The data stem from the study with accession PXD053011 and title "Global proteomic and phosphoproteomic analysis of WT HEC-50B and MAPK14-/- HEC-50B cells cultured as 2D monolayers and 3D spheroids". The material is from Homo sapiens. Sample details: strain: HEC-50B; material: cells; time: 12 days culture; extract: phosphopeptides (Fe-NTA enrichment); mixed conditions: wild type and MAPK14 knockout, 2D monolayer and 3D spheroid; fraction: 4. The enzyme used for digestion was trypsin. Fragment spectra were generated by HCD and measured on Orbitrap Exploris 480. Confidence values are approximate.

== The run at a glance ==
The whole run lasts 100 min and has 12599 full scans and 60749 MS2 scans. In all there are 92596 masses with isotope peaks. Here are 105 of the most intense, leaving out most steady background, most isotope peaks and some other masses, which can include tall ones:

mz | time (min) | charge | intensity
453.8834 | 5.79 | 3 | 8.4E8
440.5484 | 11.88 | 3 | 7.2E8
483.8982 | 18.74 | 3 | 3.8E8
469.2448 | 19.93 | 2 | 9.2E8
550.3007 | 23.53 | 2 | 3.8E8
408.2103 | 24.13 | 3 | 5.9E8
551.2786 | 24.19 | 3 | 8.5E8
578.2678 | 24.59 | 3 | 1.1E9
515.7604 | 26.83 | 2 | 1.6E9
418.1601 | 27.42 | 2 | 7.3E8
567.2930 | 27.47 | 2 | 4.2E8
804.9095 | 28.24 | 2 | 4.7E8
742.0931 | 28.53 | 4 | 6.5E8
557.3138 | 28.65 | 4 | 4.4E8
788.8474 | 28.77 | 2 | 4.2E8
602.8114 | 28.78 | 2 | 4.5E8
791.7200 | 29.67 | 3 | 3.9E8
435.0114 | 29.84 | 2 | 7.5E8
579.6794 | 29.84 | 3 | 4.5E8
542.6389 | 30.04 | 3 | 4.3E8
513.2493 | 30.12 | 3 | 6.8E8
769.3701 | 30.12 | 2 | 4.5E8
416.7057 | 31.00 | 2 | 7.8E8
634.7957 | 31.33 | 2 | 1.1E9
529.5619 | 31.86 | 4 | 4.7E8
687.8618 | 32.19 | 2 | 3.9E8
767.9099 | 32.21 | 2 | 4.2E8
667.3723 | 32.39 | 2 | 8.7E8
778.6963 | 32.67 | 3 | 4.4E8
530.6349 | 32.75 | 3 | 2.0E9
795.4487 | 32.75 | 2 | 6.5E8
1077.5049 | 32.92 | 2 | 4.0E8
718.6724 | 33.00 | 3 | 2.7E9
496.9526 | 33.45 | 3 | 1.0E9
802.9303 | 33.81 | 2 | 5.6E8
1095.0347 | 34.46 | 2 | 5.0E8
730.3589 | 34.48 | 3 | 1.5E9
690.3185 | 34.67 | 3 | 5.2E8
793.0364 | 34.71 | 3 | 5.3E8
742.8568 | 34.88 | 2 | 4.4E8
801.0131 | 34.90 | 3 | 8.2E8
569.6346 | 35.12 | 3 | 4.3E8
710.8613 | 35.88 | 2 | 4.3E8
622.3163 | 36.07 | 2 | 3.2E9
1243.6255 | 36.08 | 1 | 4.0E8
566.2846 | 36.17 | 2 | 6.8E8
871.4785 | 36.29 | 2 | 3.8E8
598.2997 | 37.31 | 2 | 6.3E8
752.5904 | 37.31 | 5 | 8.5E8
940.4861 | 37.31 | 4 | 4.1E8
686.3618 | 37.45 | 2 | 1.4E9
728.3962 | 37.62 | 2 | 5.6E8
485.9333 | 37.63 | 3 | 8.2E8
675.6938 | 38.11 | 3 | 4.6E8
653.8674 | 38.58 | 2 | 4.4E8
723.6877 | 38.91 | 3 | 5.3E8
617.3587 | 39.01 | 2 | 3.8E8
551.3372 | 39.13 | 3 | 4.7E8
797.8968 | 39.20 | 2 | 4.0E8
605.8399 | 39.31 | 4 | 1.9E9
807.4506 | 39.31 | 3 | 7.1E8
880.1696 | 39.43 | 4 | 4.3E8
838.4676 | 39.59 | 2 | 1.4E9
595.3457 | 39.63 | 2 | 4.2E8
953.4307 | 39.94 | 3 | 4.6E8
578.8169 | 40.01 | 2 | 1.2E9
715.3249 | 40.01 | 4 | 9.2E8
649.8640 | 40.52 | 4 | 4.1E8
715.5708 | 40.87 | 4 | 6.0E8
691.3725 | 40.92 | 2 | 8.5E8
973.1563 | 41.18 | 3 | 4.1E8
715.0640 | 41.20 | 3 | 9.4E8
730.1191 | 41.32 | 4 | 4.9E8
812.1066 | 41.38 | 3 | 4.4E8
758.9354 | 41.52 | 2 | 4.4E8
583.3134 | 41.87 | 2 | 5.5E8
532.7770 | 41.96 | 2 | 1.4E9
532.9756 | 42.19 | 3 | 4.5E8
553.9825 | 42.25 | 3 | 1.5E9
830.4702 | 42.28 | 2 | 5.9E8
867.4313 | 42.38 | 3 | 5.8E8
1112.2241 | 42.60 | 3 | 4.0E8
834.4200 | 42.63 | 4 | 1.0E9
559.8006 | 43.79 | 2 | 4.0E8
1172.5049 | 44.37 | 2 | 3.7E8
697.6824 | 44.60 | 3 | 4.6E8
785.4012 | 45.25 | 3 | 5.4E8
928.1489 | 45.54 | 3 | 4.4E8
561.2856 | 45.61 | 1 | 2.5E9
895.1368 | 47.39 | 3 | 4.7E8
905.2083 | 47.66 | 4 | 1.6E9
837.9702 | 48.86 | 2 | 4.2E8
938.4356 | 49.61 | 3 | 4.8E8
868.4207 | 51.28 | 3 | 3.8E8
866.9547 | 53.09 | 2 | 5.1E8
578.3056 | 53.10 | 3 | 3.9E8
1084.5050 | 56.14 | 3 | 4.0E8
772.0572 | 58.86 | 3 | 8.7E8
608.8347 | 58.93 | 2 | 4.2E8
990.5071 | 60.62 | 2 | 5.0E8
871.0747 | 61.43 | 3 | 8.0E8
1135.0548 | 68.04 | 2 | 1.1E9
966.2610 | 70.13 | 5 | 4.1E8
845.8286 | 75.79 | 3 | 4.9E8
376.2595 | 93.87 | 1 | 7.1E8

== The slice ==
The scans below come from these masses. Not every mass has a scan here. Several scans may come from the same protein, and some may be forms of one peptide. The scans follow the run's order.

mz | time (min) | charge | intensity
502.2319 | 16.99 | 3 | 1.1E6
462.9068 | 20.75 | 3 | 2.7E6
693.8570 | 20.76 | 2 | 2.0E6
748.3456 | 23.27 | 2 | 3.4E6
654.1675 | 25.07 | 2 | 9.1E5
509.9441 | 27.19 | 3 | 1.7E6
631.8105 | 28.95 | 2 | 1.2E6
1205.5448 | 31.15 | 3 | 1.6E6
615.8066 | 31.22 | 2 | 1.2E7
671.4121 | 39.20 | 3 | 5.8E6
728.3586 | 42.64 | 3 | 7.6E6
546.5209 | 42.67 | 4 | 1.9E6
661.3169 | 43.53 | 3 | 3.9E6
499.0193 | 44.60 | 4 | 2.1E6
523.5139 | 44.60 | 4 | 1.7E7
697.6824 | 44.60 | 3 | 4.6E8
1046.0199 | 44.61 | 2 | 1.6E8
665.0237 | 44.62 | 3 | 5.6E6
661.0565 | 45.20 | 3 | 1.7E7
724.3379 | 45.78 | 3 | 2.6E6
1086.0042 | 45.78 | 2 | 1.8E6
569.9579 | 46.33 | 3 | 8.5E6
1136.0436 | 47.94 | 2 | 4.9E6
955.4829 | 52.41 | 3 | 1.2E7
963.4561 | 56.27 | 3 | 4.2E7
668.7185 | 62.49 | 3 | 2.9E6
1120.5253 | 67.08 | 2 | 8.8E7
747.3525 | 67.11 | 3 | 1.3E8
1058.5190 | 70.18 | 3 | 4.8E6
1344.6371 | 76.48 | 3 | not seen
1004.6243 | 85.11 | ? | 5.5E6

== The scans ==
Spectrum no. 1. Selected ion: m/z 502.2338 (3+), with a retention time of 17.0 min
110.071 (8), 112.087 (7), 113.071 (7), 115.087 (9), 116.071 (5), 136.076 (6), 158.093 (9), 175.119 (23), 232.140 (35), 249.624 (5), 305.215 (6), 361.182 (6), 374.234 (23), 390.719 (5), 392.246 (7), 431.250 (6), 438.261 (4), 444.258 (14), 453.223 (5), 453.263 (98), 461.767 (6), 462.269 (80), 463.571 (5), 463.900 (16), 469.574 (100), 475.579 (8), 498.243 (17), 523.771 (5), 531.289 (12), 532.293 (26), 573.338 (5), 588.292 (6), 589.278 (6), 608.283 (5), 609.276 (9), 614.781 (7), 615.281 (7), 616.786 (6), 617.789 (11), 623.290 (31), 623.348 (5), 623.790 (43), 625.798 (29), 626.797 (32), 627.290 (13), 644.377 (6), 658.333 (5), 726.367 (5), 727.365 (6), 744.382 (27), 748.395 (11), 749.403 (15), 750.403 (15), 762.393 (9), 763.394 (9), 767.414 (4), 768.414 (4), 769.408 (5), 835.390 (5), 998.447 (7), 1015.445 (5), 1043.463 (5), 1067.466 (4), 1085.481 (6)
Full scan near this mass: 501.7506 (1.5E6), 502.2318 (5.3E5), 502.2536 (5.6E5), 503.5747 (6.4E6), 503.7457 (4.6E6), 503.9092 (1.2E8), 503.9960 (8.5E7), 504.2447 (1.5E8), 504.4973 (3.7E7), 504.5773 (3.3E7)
ID: (tmtpro)-SYS(ph)REHEGR (prob. 80%); (tmtpro)-S(ph)YSREHEGR (prob. 20%)
Too few site-determining ions to place the modification firmly.
From: Dual specificity protein kinase CLK3 (CLK3, P49761)
What each peak is (top candidate):
110.071: Imm-H
112.087: Imm-R-NH3
136.076: Imm-Y
158.093: y1-NH3+
175.119: y1+
232.140: y2+
249.624: y4++
305.215: cleaved tag
361.182: y3+
390.719: b4-H3PO4++
392.246: b1+
469.574: precursor-H3PO4+++
498.243: y4+
523.771: b6-H3PO4++
588.292: b7-H3PO4++
609.276: y5-H2O+
627.290: y5+

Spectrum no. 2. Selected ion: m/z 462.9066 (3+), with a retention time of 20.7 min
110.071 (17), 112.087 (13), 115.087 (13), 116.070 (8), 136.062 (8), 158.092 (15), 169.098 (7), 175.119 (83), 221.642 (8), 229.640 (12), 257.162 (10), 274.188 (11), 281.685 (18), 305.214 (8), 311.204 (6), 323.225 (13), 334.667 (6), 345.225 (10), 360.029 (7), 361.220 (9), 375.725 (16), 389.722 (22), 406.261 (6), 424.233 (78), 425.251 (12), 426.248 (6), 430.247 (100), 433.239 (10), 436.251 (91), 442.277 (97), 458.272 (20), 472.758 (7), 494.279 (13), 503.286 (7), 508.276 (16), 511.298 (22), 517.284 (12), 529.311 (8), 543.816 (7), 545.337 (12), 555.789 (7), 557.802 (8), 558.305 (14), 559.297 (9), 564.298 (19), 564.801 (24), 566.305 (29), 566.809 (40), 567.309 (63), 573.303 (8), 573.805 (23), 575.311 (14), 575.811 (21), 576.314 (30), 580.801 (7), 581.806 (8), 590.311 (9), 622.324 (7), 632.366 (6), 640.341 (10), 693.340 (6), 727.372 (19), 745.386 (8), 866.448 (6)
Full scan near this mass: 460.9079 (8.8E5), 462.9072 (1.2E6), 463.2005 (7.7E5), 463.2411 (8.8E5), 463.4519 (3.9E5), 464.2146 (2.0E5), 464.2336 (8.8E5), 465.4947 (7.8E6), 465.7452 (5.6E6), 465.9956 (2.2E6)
ID: (tmtpro)-TRSES(ph)PAVR (prob. 99%)
From: DNA (cytosine-5)-methyltransferase 3B (DNMT3B, Q9UBC3)
What each peak is:
112.087: Imm-R-NH3
158.092: y1-NH3+
169.098: int PA
175.119: y1+
221.642: y4++
257.162: y2-NH3+
274.188: y2+
281.685: b2++
305.214: cleaved tag
345.225: y3+
389.722: b4++
406.261: b1+
424.233: b5-H3PO4++
425.251: y4-NH3+
430.247: precursor-H3PO4+++
442.277: y4+
472.758: b6-H3PO4++
508.276: b7-H3PO4++
511.298: y5-H3PO4+
545.337: b2-NH3+
632.366: b3-NH3+
640.341: y6-H3PO4+
727.372: y7-H3PO4+

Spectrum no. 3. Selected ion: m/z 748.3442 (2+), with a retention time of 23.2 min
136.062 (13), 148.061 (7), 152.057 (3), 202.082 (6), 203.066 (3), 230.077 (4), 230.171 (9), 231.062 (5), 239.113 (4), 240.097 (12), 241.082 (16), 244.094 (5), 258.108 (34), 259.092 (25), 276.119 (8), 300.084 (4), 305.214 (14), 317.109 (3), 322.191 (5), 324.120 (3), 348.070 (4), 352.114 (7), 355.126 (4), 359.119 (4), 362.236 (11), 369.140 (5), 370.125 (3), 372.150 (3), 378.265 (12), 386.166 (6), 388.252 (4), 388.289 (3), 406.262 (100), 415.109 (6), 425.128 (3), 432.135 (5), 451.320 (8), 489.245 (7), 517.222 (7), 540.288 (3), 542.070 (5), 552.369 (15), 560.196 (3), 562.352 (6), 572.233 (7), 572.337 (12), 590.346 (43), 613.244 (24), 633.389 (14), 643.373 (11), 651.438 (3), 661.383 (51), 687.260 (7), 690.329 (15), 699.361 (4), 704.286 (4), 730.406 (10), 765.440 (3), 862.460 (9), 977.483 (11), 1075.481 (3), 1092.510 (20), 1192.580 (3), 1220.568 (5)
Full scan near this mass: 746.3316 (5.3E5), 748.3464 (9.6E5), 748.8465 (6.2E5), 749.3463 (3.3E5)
ID: (tmtpro)-TPSASNDDQQE (prob. 99%)
From: Small glutamine-rich tetratricopeptide repeat-containing protein alpha (SGTA, O43765)
What each peak is:
148.061: y1+
202.082: int SN
203.066: int DD-CO
230.077: int ND
231.062: int DD
244.094: int DQ
258.108: y2-H2O+
259.092: y2-NH3+
276.119: y2+
305.214: cleaved tag
317.109: int SND
359.119: int DDQ
372.150: int DQQ
378.265: a1+
386.166: y3-H2O+
406.262: b1+
432.135: int SNDD
562.352: a3+
572.233: int PSASND
572.337: b3-H2O+
590.346: b3+
633.389: a4+
643.373: b4-H2O+
661.383: b4+
730.406: b5-H2O+
862.460: b6+
977.483: b7+
1075.481: b8-NH3+
1092.510: b8+
1192.580: a9+
1220.568: b9+

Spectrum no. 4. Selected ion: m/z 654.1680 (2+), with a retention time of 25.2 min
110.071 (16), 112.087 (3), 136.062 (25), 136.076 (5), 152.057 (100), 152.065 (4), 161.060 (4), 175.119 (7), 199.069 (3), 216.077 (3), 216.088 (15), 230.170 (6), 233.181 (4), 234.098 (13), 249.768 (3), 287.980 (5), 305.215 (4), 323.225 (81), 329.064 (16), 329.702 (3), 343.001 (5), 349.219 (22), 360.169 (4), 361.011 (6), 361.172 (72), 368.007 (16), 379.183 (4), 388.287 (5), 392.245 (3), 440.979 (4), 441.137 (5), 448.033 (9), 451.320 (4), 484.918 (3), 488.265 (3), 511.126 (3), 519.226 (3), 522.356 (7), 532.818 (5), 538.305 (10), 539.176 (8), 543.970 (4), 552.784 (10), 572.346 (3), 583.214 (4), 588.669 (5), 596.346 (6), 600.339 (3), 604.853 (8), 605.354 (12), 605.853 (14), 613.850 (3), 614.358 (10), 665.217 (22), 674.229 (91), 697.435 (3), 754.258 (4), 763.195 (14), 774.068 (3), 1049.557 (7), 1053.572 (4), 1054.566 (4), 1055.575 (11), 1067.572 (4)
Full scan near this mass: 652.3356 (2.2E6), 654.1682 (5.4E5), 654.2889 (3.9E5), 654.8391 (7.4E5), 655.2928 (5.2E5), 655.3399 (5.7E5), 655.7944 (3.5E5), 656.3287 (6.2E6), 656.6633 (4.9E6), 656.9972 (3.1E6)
ID: no peptide assigned

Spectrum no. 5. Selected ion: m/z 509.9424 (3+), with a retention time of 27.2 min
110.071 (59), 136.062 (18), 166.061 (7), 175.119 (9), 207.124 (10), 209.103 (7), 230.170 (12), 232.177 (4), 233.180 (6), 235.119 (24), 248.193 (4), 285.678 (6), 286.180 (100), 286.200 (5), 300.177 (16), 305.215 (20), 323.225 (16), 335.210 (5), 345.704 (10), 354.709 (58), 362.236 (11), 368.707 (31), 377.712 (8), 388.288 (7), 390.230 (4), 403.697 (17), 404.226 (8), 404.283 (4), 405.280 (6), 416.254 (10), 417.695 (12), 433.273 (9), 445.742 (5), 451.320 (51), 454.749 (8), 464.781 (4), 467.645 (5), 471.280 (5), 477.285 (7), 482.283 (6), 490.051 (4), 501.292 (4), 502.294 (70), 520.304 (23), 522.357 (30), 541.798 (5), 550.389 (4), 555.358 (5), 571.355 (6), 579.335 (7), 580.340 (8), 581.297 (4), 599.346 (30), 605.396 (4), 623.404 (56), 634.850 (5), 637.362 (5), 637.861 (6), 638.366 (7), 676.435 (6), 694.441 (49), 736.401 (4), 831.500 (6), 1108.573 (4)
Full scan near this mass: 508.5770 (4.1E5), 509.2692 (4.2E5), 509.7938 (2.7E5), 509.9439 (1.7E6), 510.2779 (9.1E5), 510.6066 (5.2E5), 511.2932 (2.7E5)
ID: (tmtpro)-GAS(ph)PHATAK(tmtpro) (prob. 99%)
From: Ankyrin-2 (ANK2, Q01484)
What each peak is:
110.071: Imm-H
207.124: int PH-CO
209.103: int HA
235.119: int PH
305.215: cleaved tag
362.236: b1+
368.707: b5-H3PO4++
404.226: b6-H3PO4++
405.280: a2+
416.254: y5++
417.695: b5++
433.273: b2+
451.320: y1+
454.749: b7-H3PO4++
464.781: y6++
477.285: precursor-H3PO4+++
502.294: b3-H3PO4+
522.357: y2+
599.346: b4-H3PO4+
605.396: y3-H2O+
623.404: y3+
676.435: y4-H2O+
694.441: y4+
736.401: b5-H3PO4+
831.500: y5+

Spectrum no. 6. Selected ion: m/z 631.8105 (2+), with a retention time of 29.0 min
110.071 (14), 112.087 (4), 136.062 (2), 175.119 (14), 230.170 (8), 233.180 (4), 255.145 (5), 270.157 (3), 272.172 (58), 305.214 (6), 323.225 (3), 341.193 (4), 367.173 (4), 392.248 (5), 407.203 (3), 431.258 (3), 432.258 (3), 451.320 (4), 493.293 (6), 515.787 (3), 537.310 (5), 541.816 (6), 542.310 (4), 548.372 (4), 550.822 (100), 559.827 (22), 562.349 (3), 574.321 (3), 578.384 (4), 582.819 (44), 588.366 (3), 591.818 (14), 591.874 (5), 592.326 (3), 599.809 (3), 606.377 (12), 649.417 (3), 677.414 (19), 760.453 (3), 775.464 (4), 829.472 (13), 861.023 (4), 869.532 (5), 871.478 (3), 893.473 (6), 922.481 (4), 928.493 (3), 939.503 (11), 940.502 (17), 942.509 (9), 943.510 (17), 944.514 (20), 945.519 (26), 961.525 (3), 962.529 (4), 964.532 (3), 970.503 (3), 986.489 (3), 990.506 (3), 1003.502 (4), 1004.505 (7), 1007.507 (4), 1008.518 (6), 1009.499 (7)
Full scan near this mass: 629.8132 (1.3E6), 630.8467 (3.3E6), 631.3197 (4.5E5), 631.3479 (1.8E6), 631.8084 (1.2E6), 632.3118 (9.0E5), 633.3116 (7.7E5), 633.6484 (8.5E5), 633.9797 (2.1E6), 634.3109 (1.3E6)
ID: (tmtpro)-STLAM(ox)S(ph)PR (prob. 99%)
From: Protein phosphatase 1 regulatory subunit 1A (PPP1R1A, Q13522)
What each peak is:
112.087: Imm-R-NH3
175.119: y1+
255.145: y2-NH3+
272.172: y2+
305.214: cleaved tag
341.193: y3-H3PO4+
392.248: b1+
493.293: b2+
578.384: a3+
582.819: precursor-H3PO4++
588.366: b3-H2O+
599.809: precursor-CH4SO++
606.377: b3+
649.417: a4+
677.414: b4+
760.453: b5-CH4SO+
893.473: b6-H3PO4+

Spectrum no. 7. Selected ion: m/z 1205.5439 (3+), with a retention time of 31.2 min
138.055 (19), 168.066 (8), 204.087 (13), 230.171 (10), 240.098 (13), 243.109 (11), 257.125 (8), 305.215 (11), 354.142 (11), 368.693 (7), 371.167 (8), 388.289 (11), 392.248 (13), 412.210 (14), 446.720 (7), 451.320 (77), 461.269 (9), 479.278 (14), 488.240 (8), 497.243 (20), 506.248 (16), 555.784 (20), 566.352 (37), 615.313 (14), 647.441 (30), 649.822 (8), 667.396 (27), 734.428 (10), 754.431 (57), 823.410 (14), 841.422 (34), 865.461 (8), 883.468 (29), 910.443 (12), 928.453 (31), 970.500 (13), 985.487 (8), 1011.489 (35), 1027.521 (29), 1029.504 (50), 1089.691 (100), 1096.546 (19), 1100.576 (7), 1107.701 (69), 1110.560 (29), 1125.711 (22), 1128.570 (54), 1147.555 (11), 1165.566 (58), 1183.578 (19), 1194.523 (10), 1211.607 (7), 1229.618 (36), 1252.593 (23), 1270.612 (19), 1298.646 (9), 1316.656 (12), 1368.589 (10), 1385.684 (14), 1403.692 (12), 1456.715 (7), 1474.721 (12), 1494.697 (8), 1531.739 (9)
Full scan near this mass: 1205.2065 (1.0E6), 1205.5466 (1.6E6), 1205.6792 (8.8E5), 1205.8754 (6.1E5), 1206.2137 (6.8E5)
ID: (tmtpro)-SSSTSSSTVTSSAGSEQQNQSSS(ph)GSESTDK(tmtpro) as its M+1 isotope (prob. 95%)
From: RING1 and YY1-binding protein (RYBP, Q8N488)
What each peak is:
243.109: int QN
257.125: int QQ
305.215: cleaved tag
371.167: int QQN
392.248: b1+
451.320: y1+
461.269: b2-H2O+
479.278: b2+
566.352: y2+
667.396: y3+
754.431: y4+
823.410: b6-H2O+
841.422: b6+
865.461: y5-H2O+
883.468: y5+
910.443: b7-H2O+
928.453: b7+
970.500: y6+
1011.489: b8-H2O+
1027.521: y7+
1029.504: b8+
1096.546: y8-H3PO4+
1100.576: a9+
1110.560: b9-H2O+
1128.570: b9+
1183.578: y9-H3PO4+
1194.523: y8+
1211.607: b10-H2O+
1229.618: b10+
1270.612: y10-H3PO4+
1298.646: b11-H2O+
1316.656: b11+
1368.589: y10+
1385.684: b12-H2O+
1403.692: b12+
1456.715: b13-H2O+
1474.721: b13+
1531.739: b14+

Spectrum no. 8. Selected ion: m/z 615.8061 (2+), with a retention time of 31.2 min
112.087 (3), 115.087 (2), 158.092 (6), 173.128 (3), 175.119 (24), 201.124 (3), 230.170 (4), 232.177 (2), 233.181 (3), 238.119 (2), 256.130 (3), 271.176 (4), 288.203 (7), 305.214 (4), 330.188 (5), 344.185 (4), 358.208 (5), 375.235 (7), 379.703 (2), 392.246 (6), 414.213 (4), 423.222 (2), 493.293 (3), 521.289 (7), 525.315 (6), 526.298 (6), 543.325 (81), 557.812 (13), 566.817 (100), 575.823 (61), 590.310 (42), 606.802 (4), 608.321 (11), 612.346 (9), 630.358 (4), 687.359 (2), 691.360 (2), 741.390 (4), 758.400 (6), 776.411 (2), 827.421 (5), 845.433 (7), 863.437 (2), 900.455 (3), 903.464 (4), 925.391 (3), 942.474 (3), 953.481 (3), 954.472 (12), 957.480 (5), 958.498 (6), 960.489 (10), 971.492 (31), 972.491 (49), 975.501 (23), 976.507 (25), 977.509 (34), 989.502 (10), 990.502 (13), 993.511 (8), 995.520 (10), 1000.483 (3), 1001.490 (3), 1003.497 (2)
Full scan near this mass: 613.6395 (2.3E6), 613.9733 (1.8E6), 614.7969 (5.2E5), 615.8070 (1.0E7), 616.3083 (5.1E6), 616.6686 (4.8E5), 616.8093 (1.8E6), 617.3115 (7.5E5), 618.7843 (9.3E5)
ID: (tmtpro)-SES(ph)PASLR (prob. 99%)
From: a variant or close relative of DNA (cytosine-5)-methyltransferase 3B (DNMT3B, Q9UBC3)
What each peak is:
112.087: Imm-R-NH3
158.092: y1-NH3+
173.128: int SL-CO
175.119: y1+
201.124: int SL
238.119: int PAS-H2O
256.130: int PAS
271.176: y2-NH3+
288.203: y2+
305.214: cleaved tag
358.208: y3-NH3+
375.235: y3+
392.246: b1+
493.293: a2+
521.289: b2+
525.315: y5-H2O+
526.298: y5-NH3+
543.325: y5+
566.817: precursor-H3PO4++
590.310: b3-H3PO4+
606.802: precursor-H2O++
612.346: y6-H3PO4+
687.359: b4-H3PO4+
741.390: y7-H3PO4+
758.400: b5-H3PO4+
845.433: b6-H3PO4+
925.391: b6-H2O+

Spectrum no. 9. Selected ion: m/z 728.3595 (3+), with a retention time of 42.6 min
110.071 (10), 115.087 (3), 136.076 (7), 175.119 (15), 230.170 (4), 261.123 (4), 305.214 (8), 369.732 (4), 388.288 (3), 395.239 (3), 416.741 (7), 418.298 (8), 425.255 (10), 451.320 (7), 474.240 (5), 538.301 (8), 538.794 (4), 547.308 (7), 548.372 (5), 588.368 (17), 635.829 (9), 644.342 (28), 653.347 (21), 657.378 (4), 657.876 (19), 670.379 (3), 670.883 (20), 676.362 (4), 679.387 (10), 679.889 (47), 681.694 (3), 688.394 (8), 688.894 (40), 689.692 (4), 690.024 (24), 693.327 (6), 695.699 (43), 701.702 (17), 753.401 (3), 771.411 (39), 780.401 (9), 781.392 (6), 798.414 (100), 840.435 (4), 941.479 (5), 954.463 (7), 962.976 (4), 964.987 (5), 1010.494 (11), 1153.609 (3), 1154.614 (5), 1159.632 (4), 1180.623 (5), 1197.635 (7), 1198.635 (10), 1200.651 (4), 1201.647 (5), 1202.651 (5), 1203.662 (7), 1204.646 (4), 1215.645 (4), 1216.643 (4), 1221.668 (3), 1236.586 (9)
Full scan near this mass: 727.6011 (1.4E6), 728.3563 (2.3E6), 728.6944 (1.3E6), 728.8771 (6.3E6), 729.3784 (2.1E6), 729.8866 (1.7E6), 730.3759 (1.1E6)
ID: (tmtpro)-RYRS(ph)PEPDPYLSYR (prob. 90%)
From: Dual specificity protein kinase CLK3 (CLK3, P49761)
What each peak is:
136.076: Imm-Y
175.119: y1+
305.214: cleaved tag
425.255: b4-H3PO4++
474.240: b4++
538.301: y4+
635.829: b7++
644.342: b8-H3PO4++
693.327: b8++
695.699: precursor-H3PO4+++
780.401: y6-H2O+
781.392: y6-NH3+
798.414: y6+
1010.494: y8+
1236.586: y10+

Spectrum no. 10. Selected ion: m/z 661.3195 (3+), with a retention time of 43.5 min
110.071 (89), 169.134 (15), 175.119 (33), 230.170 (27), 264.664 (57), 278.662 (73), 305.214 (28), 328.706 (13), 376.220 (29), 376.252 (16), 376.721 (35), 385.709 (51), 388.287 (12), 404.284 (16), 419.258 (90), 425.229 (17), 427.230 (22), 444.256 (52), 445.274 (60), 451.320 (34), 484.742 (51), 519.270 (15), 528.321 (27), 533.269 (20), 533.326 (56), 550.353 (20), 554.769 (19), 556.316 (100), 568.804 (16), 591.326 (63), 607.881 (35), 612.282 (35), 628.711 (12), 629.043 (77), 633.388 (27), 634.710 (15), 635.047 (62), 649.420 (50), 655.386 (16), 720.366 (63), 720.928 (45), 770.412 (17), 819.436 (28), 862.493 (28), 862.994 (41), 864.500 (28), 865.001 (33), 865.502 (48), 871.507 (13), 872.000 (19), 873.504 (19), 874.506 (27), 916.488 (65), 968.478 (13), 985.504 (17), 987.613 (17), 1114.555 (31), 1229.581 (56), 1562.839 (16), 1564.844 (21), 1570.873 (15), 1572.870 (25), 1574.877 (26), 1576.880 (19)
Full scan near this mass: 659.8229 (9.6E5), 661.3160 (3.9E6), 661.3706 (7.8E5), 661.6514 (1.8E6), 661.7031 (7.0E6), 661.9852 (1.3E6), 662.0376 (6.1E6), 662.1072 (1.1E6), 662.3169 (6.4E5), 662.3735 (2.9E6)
ID: (tmtpro)-NHVDES(ph)PVEFPATR (prob. 99%)
From: DNA (cytosine-5)-methyltransferase 3B (DNMT3B, Q9UBC3)
What each peak is:
110.071: Imm-H
175.119: y1+
278.662: b2++
305.214: cleaved tag
385.709: b4++
419.258: b1+
427.230: y4-NH3+
444.256: y4+
484.742: b6-H3PO4++
528.321: a2+
533.269: b7-H3PO4++
556.316: b2+
591.326: y5+
655.386: b3+
720.366: y6+
770.412: b4+
819.436: y7+
916.488: y8+
968.478: b6-H3PO4+
985.504: y9-H3PO4+
1114.555: y10-H3PO4+
1229.581: y11-H3PO4+

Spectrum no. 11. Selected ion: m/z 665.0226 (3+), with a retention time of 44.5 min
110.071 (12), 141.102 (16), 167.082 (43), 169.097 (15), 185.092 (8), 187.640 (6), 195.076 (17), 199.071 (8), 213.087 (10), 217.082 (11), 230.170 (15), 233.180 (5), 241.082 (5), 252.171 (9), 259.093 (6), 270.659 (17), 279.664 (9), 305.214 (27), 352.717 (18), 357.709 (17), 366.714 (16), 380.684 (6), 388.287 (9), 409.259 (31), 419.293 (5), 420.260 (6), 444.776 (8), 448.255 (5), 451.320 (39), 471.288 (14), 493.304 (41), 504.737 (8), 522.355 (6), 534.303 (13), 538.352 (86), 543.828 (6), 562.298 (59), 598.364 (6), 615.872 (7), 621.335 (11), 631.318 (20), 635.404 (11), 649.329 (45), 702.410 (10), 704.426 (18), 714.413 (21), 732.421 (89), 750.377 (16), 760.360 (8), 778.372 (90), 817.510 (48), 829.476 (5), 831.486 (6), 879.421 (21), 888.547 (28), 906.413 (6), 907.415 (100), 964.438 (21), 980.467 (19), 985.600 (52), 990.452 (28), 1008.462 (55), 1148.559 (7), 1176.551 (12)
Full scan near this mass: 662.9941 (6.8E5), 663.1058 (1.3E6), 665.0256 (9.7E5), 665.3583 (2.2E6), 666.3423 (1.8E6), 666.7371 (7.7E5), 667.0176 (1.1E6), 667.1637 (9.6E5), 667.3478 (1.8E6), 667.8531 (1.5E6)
ID: (tmtpro)-PC(cam)SEETPAIS(-h2o)PSK(tmtpro) (prob. 90%)
From: Isoform 2 of Deoxyuridine 5'-triphosphate nucleotidohydrolase, mitochondrial (DUT, P33316-2)
What each peak is:
141.102: int PA-CO
167.082: int S(-h2o)P
169.097: int PA
185.092: int PS
199.071: int SE-H2O
217.082: int SE
241.082: int EE-H2O
259.093: int EE
305.214: cleaved tag
352.717: y4++
409.259: y5++
444.776: y6++
448.255: int PAIS(-h2o)P
451.320: y1+
493.304: y7++
534.303: a2+
538.352: y2+
543.828: y8++
562.298: b2+
621.335: a3+
631.318: b3-H2O+
635.404: y3+
649.329: b3+
704.426: y4+
750.377: a4+
760.360: b4-H2O+
778.372: b4+
817.510: y5+
879.421: a5+
888.547: y6+
907.415: b5+
980.467: a6+
985.600: y7+
990.452: b6-H2O+
1008.462: b6+
1148.559: a8+
1176.551: b8+

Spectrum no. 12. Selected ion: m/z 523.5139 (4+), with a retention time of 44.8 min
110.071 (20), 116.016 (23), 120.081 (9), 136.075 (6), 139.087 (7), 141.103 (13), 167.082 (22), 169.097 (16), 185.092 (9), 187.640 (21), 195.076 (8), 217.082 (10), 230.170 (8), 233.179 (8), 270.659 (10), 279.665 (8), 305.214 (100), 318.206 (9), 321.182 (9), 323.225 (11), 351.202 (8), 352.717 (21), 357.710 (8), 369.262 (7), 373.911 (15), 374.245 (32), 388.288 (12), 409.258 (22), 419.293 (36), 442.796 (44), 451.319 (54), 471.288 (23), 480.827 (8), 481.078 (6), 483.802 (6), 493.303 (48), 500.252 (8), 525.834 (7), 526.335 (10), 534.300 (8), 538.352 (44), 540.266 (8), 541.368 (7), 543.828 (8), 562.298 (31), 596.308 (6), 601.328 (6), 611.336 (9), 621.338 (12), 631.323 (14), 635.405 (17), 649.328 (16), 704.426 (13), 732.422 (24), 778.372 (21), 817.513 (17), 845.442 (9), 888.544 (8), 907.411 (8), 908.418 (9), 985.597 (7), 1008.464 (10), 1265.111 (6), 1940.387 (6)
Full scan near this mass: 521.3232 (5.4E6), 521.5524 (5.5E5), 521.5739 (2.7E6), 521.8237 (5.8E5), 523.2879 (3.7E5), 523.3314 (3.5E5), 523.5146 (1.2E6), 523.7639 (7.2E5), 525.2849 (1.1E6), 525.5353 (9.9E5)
Against scan 11, the neutral mass is about 97.98 Da heavier. Recurring here: that scan's b2+, b3+, b4+, b5+, b6+, y1+, y2+ and y3+.
ID: (tmtpro)-PC(cam)SEETPAIS(ph)PSK(tmtpro) (prob. 99%)
From: Isoform 2 of Deoxyuridine 5'-triphosphate nucleotidohydrolase, mitochondrial (DUT, P33316-2)
What each peak is:
305.214: cleaved tag
318.206: y3++
352.717: y4-H3PO4++
409.258: y5-H3PO4++
451.319: y1+
493.303: y7-H3PO4++
534.300: a2+
538.352: y2+
543.828: y8-H3PO4++
562.298: b2+
621.338: a3+
631.323: b3-H2O+
635.405: y3+
649.328: b3+
704.426: y4-H3PO4+
778.372: b4+
817.513: y5-H3PO4+
888.544: y6-H3PO4+
907.411: b5+
908.418: b5+ iso1
985.597: y7-H3PO4+
1008.464: b6+

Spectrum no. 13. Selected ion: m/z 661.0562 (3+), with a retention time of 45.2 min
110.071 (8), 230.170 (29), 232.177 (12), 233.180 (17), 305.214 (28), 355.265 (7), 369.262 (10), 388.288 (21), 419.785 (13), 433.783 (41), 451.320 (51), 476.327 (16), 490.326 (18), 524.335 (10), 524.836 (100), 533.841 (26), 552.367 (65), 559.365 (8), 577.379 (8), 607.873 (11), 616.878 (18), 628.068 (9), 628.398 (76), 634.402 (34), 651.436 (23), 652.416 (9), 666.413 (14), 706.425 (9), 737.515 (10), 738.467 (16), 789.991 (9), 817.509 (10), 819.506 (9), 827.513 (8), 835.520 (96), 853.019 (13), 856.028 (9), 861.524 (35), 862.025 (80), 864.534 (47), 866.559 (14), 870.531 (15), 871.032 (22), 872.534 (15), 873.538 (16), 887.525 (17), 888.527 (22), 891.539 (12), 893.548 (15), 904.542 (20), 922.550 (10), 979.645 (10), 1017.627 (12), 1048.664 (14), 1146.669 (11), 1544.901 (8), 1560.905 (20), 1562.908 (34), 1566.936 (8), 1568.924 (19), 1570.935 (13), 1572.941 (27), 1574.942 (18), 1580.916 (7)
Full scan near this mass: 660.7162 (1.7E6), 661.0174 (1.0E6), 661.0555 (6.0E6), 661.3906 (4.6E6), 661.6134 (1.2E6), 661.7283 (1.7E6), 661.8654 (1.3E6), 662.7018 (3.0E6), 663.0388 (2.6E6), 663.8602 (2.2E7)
ID: (tmtpro)-K(tmtpro)EIS(ph)PSVTK(tmtpro) (prob. 99%)
From: RING1 and YY1-binding protein (RYBP, Q8N488)
What each peak is:
305.214: cleaved tag
369.262: b1++
433.783: b2++
451.320: y1+
490.326: b3++
524.836: b4-H3PO4++
552.367: y2+
616.878: b6-H3PO4++
628.398: precursor-H3PO4+++
651.436: y3+
666.413: b7-H3PO4++
737.515: b1+
738.467: y4+
817.509: y5-H2O+
835.520: y5+
866.559: b2+
904.542: y6-H3PO4+
979.645: b3+
1017.627: y7-H3PO4+
1048.664: b4-H3PO4+
1146.669: y8-H3PO4+

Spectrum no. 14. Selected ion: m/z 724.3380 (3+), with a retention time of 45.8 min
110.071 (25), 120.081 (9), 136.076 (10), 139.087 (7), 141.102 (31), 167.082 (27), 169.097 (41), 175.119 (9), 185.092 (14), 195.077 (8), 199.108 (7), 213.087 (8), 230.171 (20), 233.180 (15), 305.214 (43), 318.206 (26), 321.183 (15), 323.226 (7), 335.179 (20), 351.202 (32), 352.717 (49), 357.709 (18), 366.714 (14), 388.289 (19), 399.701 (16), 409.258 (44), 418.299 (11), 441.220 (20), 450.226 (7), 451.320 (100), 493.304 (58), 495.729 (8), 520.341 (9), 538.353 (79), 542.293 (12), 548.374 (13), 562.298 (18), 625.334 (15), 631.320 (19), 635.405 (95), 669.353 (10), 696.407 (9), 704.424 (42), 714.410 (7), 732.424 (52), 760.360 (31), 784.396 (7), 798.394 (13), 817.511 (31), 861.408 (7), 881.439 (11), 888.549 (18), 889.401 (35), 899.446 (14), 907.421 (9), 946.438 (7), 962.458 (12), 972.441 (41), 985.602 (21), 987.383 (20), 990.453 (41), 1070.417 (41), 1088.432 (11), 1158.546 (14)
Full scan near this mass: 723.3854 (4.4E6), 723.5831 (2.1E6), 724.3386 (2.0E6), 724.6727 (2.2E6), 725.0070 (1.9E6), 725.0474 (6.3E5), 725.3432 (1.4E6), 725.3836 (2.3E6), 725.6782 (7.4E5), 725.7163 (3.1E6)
Relative to scan 12, the neutral mass is about 79.97 Da heavier. Recurring here: scan 12's b2+, y1+, y2+, y3+ and y3++. Shifted by that mass: scan 12's b5+ to 987.383, b6+ to 1088.432.
ID: (tmtpro)-PC(cam)S(ph)EETPAIS(ph)PSK(tmtpro) (prob. 99%)
From: Isoform 2 of Deoxyuridine 5'-triphosphate nucleotidohydrolase, mitochondrial (DUT, P33316-2)
What each peak is:
141.102: int PA-CO
167.082: int PS-H2O
169.097: int PA
185.092: int PS
199.108: int TP
305.214: cleaved tag
318.206: y3++
352.717: y4-H3PO4++
409.258: y5-H3PO4++
451.320: y1+
493.304: y7-H3PO4++
520.341: y2-H2O+
538.353: y2+
542.293: y7++
562.298: b2+
631.320: b3-H3PO4+
635.405: y3+
704.424: y4-H3PO4+
760.360: b4-H3PO4+
784.396: y4-H2O+
817.511: y5-H3PO4+
888.549: y6-H3PO4+
889.401: b5-H3PO4+
985.602: y7-H3PO4+
987.383: b5+
990.453: b6-H3PO4+
1070.417: b6-H2O+
1088.432: b6+
1158.546: b8-H3PO4+

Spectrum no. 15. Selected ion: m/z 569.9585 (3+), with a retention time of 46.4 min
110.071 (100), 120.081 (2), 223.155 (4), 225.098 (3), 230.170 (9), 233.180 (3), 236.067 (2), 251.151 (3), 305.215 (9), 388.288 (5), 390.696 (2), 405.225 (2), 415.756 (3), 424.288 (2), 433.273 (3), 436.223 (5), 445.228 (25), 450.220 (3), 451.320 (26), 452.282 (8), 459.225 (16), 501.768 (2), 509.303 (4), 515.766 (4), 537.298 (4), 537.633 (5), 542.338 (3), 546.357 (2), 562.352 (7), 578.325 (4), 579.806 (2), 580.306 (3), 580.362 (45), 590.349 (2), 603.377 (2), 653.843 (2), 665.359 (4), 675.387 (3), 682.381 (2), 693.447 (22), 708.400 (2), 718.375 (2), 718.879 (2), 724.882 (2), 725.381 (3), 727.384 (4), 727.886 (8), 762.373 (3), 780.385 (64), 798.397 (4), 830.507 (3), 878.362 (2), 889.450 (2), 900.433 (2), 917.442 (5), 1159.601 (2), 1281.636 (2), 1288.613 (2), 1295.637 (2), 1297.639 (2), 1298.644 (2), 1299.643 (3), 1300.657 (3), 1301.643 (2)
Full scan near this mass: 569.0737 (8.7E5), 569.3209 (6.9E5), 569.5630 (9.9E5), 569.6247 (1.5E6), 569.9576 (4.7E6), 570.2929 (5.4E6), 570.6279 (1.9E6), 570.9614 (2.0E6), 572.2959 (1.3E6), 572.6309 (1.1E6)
ID: (tmtpro)-FGS(ph)SDHLEK(tmtpro) (prob. 70%); (tmtpro)-FGSS(ph)DHLEK(tmtpro) (prob. 25%)
Too few site-determining ions to place the modification firmly.
From: MANSC domain-containing protein 1 (MANSC1, Q9H8J5)
What each peak is (top candidate):
110.071: Imm-H
120.081: Imm-F
223.155: int HL-CO
251.151: int HL
305.215: cleaved tag
415.756: y4++
424.288: a1+
451.320: y1+
452.282: b1+
459.225: b6-H3PO4++
509.303: b2+
515.766: b7-H3PO4++
537.298: precursor-H3PO4+++
537.633: precursor-H3PO4+++ iso1
562.352: y2-H2O+
578.325: b3-H3PO4+
579.806: y8-H3PO4++
580.306: y8-H3PO4++ iso1
580.362: y2+
665.359: b4-H3PO4+
693.447: y3+
780.385: b5-H3PO4+
830.507: y4+
878.362: b5+
917.442: b6-H3PO4+

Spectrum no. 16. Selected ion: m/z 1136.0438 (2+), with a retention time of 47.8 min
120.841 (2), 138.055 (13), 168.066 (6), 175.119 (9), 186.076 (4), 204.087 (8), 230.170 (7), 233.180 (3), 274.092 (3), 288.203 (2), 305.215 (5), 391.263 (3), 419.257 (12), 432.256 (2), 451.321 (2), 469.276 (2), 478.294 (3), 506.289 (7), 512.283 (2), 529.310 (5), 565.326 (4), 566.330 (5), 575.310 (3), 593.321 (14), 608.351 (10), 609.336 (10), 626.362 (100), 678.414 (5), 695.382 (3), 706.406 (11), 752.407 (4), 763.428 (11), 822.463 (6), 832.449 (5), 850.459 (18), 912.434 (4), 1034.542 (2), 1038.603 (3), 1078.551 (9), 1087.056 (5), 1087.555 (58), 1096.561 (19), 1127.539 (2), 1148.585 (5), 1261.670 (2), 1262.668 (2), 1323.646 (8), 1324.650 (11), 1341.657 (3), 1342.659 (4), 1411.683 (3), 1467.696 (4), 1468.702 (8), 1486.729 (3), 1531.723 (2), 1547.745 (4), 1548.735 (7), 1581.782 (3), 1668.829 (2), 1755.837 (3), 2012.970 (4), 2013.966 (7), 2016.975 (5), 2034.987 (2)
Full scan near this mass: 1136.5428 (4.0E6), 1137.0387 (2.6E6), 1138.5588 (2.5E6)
ID: (tmtpro)-NSSLGSPSNLC(cam)GS(ph)PPGSIR (prob. 99%)
From: RING finger protein unkempt homolog (UNK, Q9C0B0)
What each peak is:
175.119: y1+
288.203: y2+
305.215: cleaved tag
391.263: a1+
419.257: b1+
432.256: y4+
478.294: a2+
506.289: b2+
512.283: y5-NH3+
529.310: y5+
565.326: a3+
575.310: b3-H2O+
593.321: b3+
608.351: y6-H2O+
609.336: y6-NH3+
626.362: y6+
678.414: a4+
695.382: y7-H3PO4+
706.406: b4+
752.407: y8-H3PO4+
763.428: b5+
822.463: a6+
832.449: b6-H2O+
850.459: b6+
912.434: y9-H3PO4+
1034.542: b8+
1087.056: precursor-H3PO4++
1148.585: b9+
1261.670: b10+
1262.668: b10+ iso1
1323.646: y13-H3PO4+
1324.650: y13-H3PO4+ iso1
1467.696: y15-H3PO4+
1547.745: b13-H3PO4+
1548.735: b13-H3PO4+ iso1

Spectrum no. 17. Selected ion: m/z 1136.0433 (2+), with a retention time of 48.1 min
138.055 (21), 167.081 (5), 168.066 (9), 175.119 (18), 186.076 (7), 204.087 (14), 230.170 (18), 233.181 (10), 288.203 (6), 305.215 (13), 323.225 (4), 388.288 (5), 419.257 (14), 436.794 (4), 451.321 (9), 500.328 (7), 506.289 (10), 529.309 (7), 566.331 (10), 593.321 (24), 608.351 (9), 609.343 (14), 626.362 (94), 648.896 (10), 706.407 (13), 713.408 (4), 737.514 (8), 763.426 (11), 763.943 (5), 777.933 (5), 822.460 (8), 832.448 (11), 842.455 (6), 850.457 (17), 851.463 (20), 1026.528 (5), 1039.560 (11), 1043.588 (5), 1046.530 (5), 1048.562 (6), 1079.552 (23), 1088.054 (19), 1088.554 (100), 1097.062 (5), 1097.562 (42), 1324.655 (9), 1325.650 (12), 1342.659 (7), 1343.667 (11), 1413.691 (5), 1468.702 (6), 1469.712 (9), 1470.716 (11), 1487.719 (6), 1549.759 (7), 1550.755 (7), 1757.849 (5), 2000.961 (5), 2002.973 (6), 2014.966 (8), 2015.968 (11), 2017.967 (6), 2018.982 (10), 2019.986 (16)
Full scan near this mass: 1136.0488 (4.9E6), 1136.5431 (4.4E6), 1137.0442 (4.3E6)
Same precursor as scan 16 and at about the same time. The peaks in common include that scan's b3+, b4+, b5+, b6+, y1+, y2+, y5+ and y6+.
ID: (tmtpro)-NSSLGSPSNLC(cam)GS(ph)PPGSIR (prob. 80%); (tmtpro)-NSSLGSPS(ph)NLC(cam)GSPPGSIR (prob. 15%)
Too few site-determining ions to place the modification firmly.
From: RING finger protein unkempt homolog (UNK, Q9C0B0)
What each peak is (top candidate):
175.119: y1+
288.203: y2+
305.215: cleaved tag
419.257: b1+
506.289: b2+
529.309: y5+
593.321: b3+
608.351: y6-H2O+
626.362: y6+
706.407: b4+
763.426: b5+
822.460: a6+
832.448: b6-H2O+
850.457: b6+

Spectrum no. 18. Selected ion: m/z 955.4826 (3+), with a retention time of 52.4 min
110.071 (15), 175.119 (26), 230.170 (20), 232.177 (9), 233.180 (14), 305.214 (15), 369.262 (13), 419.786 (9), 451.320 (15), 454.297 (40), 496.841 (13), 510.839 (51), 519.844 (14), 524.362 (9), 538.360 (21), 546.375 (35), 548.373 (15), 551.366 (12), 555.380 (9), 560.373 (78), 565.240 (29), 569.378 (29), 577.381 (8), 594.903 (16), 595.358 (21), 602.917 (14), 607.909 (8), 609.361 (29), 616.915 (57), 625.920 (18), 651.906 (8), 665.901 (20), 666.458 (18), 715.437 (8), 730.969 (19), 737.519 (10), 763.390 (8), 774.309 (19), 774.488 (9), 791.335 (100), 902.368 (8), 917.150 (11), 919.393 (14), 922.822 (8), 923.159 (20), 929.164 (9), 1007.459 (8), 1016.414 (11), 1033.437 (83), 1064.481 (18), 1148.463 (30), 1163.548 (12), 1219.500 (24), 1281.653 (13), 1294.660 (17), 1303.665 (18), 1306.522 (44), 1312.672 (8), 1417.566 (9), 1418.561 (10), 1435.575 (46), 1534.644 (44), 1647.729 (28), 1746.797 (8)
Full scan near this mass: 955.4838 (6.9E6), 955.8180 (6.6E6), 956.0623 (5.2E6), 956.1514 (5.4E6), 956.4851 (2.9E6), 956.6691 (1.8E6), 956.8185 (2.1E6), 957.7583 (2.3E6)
ID: (tmtpro)-K(tmtpro)TS(ph)LVIVESADNQPETC(cam)ER (prob. 98%)
From: Ankyrin-2 (ANK2, Q01484)
What each peak is:
175.119: y1+
305.214: cleaved tag
369.262: b1++
419.786: b2++
454.297: b3-H3PO4++
510.839: b4-H3PO4++
560.373: b5-H3PO4++
565.240: y4+
609.361: b5++
616.915: b6-H3PO4++
665.901: b6++
715.437: b7++
730.969: b8-H3PO4++
737.519: b1+
774.309: y6-NH3+
774.488: b9-H3PO4++
791.335: y6+
902.368: y7-NH3+
919.393: y7+
922.822: precursor-H3PO4+++
923.159: precursor-H3PO4+++ iso1
1016.414: y8-NH3+
1033.437: y8+
1148.463: y9+
1219.500: y10+
1306.522: y11+
1417.566: y12-H2O+
1418.561: y12-NH3+
1435.575: y12+
1534.644: y13+
1647.729: y14+
1746.797: y15+

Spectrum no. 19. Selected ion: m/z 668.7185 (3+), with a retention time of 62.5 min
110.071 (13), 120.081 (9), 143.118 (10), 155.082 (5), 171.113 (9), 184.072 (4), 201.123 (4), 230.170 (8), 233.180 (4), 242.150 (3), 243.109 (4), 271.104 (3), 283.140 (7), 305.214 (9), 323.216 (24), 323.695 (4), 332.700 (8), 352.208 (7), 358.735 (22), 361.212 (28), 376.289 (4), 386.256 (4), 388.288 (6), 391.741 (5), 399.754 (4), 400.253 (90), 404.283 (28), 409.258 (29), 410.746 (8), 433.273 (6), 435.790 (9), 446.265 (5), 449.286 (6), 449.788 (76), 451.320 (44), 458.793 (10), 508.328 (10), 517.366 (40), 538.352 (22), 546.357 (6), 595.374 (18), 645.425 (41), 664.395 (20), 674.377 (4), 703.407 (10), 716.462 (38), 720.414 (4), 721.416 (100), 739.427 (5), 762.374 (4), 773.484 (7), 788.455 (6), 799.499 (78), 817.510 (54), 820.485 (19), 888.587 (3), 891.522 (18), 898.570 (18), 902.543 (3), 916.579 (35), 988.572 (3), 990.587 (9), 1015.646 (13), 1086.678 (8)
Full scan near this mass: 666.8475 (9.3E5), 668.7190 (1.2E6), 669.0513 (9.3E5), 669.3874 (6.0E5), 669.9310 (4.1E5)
ID: (tmtpro)-VLQATVVAVGS(ph)GSK(tmtpro) (prob. 99%)
From: 10 kDa heat shock protein, mitochondrial (HSPE1, P61604)
What each peak is:
143.118: int VA-CO
171.113: int VA
201.123: int TV
242.150: int LQ
305.214: cleaved tag
332.700: y4-H3PO4++
361.212: y5-H3PO4++
376.289: a1+
404.283: b1+
410.746: y6-H3PO4++
446.265: y7-H3PO4++
451.320: y1+
517.366: b2+
538.352: y2+
595.374: y3+
645.425: b3+
664.395: y4-H3PO4+
716.462: b4+
721.416: y5-H3PO4+
762.374: y4+
799.499: b5-H2O+
817.510: b5+
820.485: y6-H3PO4+
888.587: a6+
891.522: y7-H3PO4+
898.570: b6-H2O+
916.579: b6+
990.587: y8-H3PO4+
1015.646: b7+
1086.678: b8+

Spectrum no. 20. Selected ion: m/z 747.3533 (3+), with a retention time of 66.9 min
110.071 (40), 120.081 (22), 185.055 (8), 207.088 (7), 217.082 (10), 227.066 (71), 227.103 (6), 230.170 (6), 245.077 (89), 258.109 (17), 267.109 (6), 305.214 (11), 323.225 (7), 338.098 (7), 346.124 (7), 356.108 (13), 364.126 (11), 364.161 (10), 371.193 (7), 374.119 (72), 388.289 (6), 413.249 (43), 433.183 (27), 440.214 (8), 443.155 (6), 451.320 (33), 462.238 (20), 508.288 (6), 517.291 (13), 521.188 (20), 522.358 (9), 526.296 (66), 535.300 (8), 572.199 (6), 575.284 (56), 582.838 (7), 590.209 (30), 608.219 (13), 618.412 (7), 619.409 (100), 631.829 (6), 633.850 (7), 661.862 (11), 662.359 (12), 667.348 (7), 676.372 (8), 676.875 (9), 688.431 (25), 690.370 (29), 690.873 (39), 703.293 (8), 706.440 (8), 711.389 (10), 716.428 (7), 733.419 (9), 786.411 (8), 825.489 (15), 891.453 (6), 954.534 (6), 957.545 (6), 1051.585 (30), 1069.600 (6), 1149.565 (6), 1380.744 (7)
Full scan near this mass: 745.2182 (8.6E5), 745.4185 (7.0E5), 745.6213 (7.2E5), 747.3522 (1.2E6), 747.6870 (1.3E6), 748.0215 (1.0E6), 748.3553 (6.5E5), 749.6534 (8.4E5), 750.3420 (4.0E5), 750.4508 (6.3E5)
ID: (ac)-SDEFSLADALPEHS(ph)PAK(tmtpro) (prob. 99%)
From: MAPK-interacting and spindle-stabilizing protein-like (MAPK1IP1L, Q8NDC0)
What each peak is:
110.071: Imm-H
120.081: Imm-F
217.082: a2+
227.066: b2-H2O+
227.103: int PE
245.077: b2+
258.109: int ADA
267.109: int EH
305.214: cleaved tag
346.124: a3+
356.108: b3-H2O+
364.161: int PEH
371.193: int LADA
374.119: b3+
413.249: y5-H3PO4++
451.320: y1+
462.238: y5++
521.188: b4+
522.358: y2+
526.296: y7-H3PO4++
575.284: y7++
582.838: y8-H3PO4++
590.209: b5-H2O+
608.219: b5+
619.409: y3+
631.829: y8++
667.348: y9++
688.431: y4-H3PO4+
703.293: b6-H2O+
711.389: y11-H3PO4++
786.411: y4+
825.489: y5-H3PO4+
954.534: y6-H3PO4+
1051.585: y7-H3PO4+
1149.565: y7+

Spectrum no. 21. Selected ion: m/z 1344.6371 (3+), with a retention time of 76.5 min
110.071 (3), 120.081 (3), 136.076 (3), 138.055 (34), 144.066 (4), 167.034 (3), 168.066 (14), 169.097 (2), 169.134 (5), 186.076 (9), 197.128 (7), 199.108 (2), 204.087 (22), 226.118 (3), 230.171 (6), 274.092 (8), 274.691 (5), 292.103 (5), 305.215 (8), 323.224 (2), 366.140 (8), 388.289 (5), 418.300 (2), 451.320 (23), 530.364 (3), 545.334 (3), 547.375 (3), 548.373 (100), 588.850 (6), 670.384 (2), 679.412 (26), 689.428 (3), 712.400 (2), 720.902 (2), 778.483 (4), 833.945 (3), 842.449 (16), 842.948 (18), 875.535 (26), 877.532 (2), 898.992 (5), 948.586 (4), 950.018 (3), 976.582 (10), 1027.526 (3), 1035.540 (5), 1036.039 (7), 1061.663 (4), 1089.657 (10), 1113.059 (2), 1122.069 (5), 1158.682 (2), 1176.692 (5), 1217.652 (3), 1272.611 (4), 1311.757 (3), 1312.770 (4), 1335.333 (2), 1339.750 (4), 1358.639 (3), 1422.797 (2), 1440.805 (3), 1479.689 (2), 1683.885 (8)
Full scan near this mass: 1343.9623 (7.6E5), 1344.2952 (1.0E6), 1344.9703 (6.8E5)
ID: (tmtpro)-REVSSLLSYTQDLTGDGDGEDGDGS(ph)DTPVMPK(tmtpro) as its M+2 isotope (prob. 65%); (tmtpro)-REVSSLLSYTQDLTGDGDGEDGDGSDT(ph)PVMPK(tmtpro) as its M+2 isotope (prob. 25%)
Too few site-determining ions to place the modification firmly.
From: DNA (cytosine-5)-methyltransferase 3B (DNMT3B, Q9UBC3)
What each peak is (top candidate):
136.076: Imm-Y
169.134: int PV-CO
197.128: int PV
199.108: int TP
274.691: y2++
305.215: cleaved tag
451.320: y1+
530.364: y2-H2O+
545.334: b7++
548.373: y2+
588.850: b8++
670.384: b9++
679.412: y3+
689.428: b3+
720.902: b10++
778.483: y4+
842.449: b12++
842.948: b12++ iso1
875.535: y5+
898.992: b13++
948.586: a6+
976.582: b6+
1035.540: b16++
1036.039: b16++ iso1
1061.663: a7+
1089.657: b7+
1113.059: b18-NH3++
1158.682: b8-H2O+
1176.692: b8+
1217.652: y9-H3PO4+
1311.757: a9+
1312.770: a9+ iso1
1339.750: b9+
1422.797: b10-H2O+
1440.805: b10+
1683.885: b12+

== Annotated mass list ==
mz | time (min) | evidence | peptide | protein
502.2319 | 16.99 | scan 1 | (tmtpro)-SYS(ph)REHEGR (site uncertain) | CLK3
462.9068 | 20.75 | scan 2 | (tmtpro)-TRSES(ph)PAVR | DNMT3B
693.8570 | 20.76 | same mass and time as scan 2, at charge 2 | (tmtpro)-TRSES(ph)PAVR | DNMT3B
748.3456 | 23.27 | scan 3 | (tmtpro)-TPSASNDDQQE | SGTA
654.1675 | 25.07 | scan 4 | not assigned | -
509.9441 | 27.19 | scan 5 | (tmtpro)-GAS(ph)PHATAK(tmtpro) | ANK2
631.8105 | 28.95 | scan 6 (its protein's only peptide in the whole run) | (tmtpro)-STLAM(ox)S(ph)PR | PPP1R1A (rests on one peptide)
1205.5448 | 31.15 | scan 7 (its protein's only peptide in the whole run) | (tmtpro)-SSSTSSSTVTSSAGSEQQNQSSS(ph)GSESTDK(tmtpro) as its M+1 isotope | RYBP (rests on one peptide)
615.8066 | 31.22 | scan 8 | (tmtpro)-SES(ph)PASLR | a variant or close relative of DNMT3B
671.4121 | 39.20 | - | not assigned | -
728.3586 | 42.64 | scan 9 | (tmtpro)-RYRS(ph)PEPDPYLSYR | CLK3
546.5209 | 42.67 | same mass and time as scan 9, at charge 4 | (tmtpro)-RYRS(ph)PEPDPYLSYR | CLK3
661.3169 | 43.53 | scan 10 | (tmtpro)-NHVDES(ph)PVEFPATR | DNMT3B
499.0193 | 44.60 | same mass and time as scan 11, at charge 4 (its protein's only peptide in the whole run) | (tmtpro)-PC(cam)SEETPAIS(-h2o)PSK(tmtpro) | DUT (rests on one peptide)
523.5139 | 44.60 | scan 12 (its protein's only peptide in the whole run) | (tmtpro)-PC(cam)SEETPAIS(ph)PSK(tmtpro) | DUT (rests on one peptide)
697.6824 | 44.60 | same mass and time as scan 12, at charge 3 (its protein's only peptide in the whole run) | (tmtpro)-PC(cam)SEETPAIS(ph)PSK(tmtpro) | DUT (rests on one peptide)
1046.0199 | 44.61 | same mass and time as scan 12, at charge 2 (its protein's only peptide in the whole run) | (tmtpro)-PC(cam)SEETPAIS(ph)PSK(tmtpro) | DUT (rests on one peptide)
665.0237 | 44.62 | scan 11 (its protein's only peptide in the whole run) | (tmtpro)-PC(cam)SEETPAIS(-h2o)PSK(tmtpro) | DUT (rests on one peptide)
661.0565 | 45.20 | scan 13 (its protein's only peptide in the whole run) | (tmtpro)-K(tmtpro)EIS(ph)PSVTK(tmtpro) | RYBP (rests on one peptide)
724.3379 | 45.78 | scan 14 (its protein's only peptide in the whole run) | (tmtpro)-PC(cam)S(ph)EETPAIS(ph)PSK(tmtpro) | DUT (rests on one peptide)
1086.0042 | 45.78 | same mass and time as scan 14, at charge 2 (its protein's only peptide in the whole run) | (tmtpro)-PC(cam)S(ph)EETPAIS(ph)PSK(tmtpro) | DUT (rests on one peptide)
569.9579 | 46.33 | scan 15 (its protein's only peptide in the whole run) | (tmtpro)-FGS(ph)SDHLEK(tmtpro) (site uncertain) | MANSC1 (rests on one peptide)
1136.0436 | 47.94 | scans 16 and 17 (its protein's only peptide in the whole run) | (tmtpro)-NSSLGSPSNLC(cam)GS(ph)PPGSIR | UNK (rests on one peptide)
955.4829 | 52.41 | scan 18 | (tmtpro)-K(tmtpro)TS(ph)LVIVESADNQPETC(cam)ER | ANK2
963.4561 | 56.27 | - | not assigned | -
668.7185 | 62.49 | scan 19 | (tmtpro)-VLQATVVAVGS(ph)GSK(tmtpro) | HSPE1
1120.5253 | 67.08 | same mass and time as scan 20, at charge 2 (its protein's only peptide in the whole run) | (ac)-SDEFSLADALPEHS(ph)PAK(tmtpro) | MAPK1IP1L (rests on one peptide)
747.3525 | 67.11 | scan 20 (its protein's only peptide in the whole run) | (ac)-SDEFSLADALPEHS(ph)PAK(tmtpro) | MAPK1IP1L (rests on one peptide)
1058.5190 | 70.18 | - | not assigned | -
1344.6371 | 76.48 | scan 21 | (tmtpro)-REVSSLLSYTQDLTGDGDGEDGDGS(ph)DTPVMPK(tmtpro) as its M+2 isotope (site uncertain) | DNMT3B
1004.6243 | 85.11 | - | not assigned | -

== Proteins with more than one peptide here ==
- Scans 1 and 9: 2 peptides of Dual specificity protein kinase CLK3 (CLK3, P49761). These scans cover residues 6-19 and 25-33 of its 490 residues.
- Scans 2, 8, 10 and 21: 4 peptides of DNA (cytosine-5)-methyltransferase 3B (DNMT3B, Q9UBC3) or of its close relatives.
- Scans 5 and 18: 2 peptides of Ankyrin-2 (ANK2, Q01484). These scans cover residues 619-627 and 3843-3861 of its 3957 residues.
- Scans 7 and 13: 2 peptides of RING1 and YY1-binding protein (RYBP, Q8N488). These scans cover residues 96-104 and 179-208 of its 228 residues.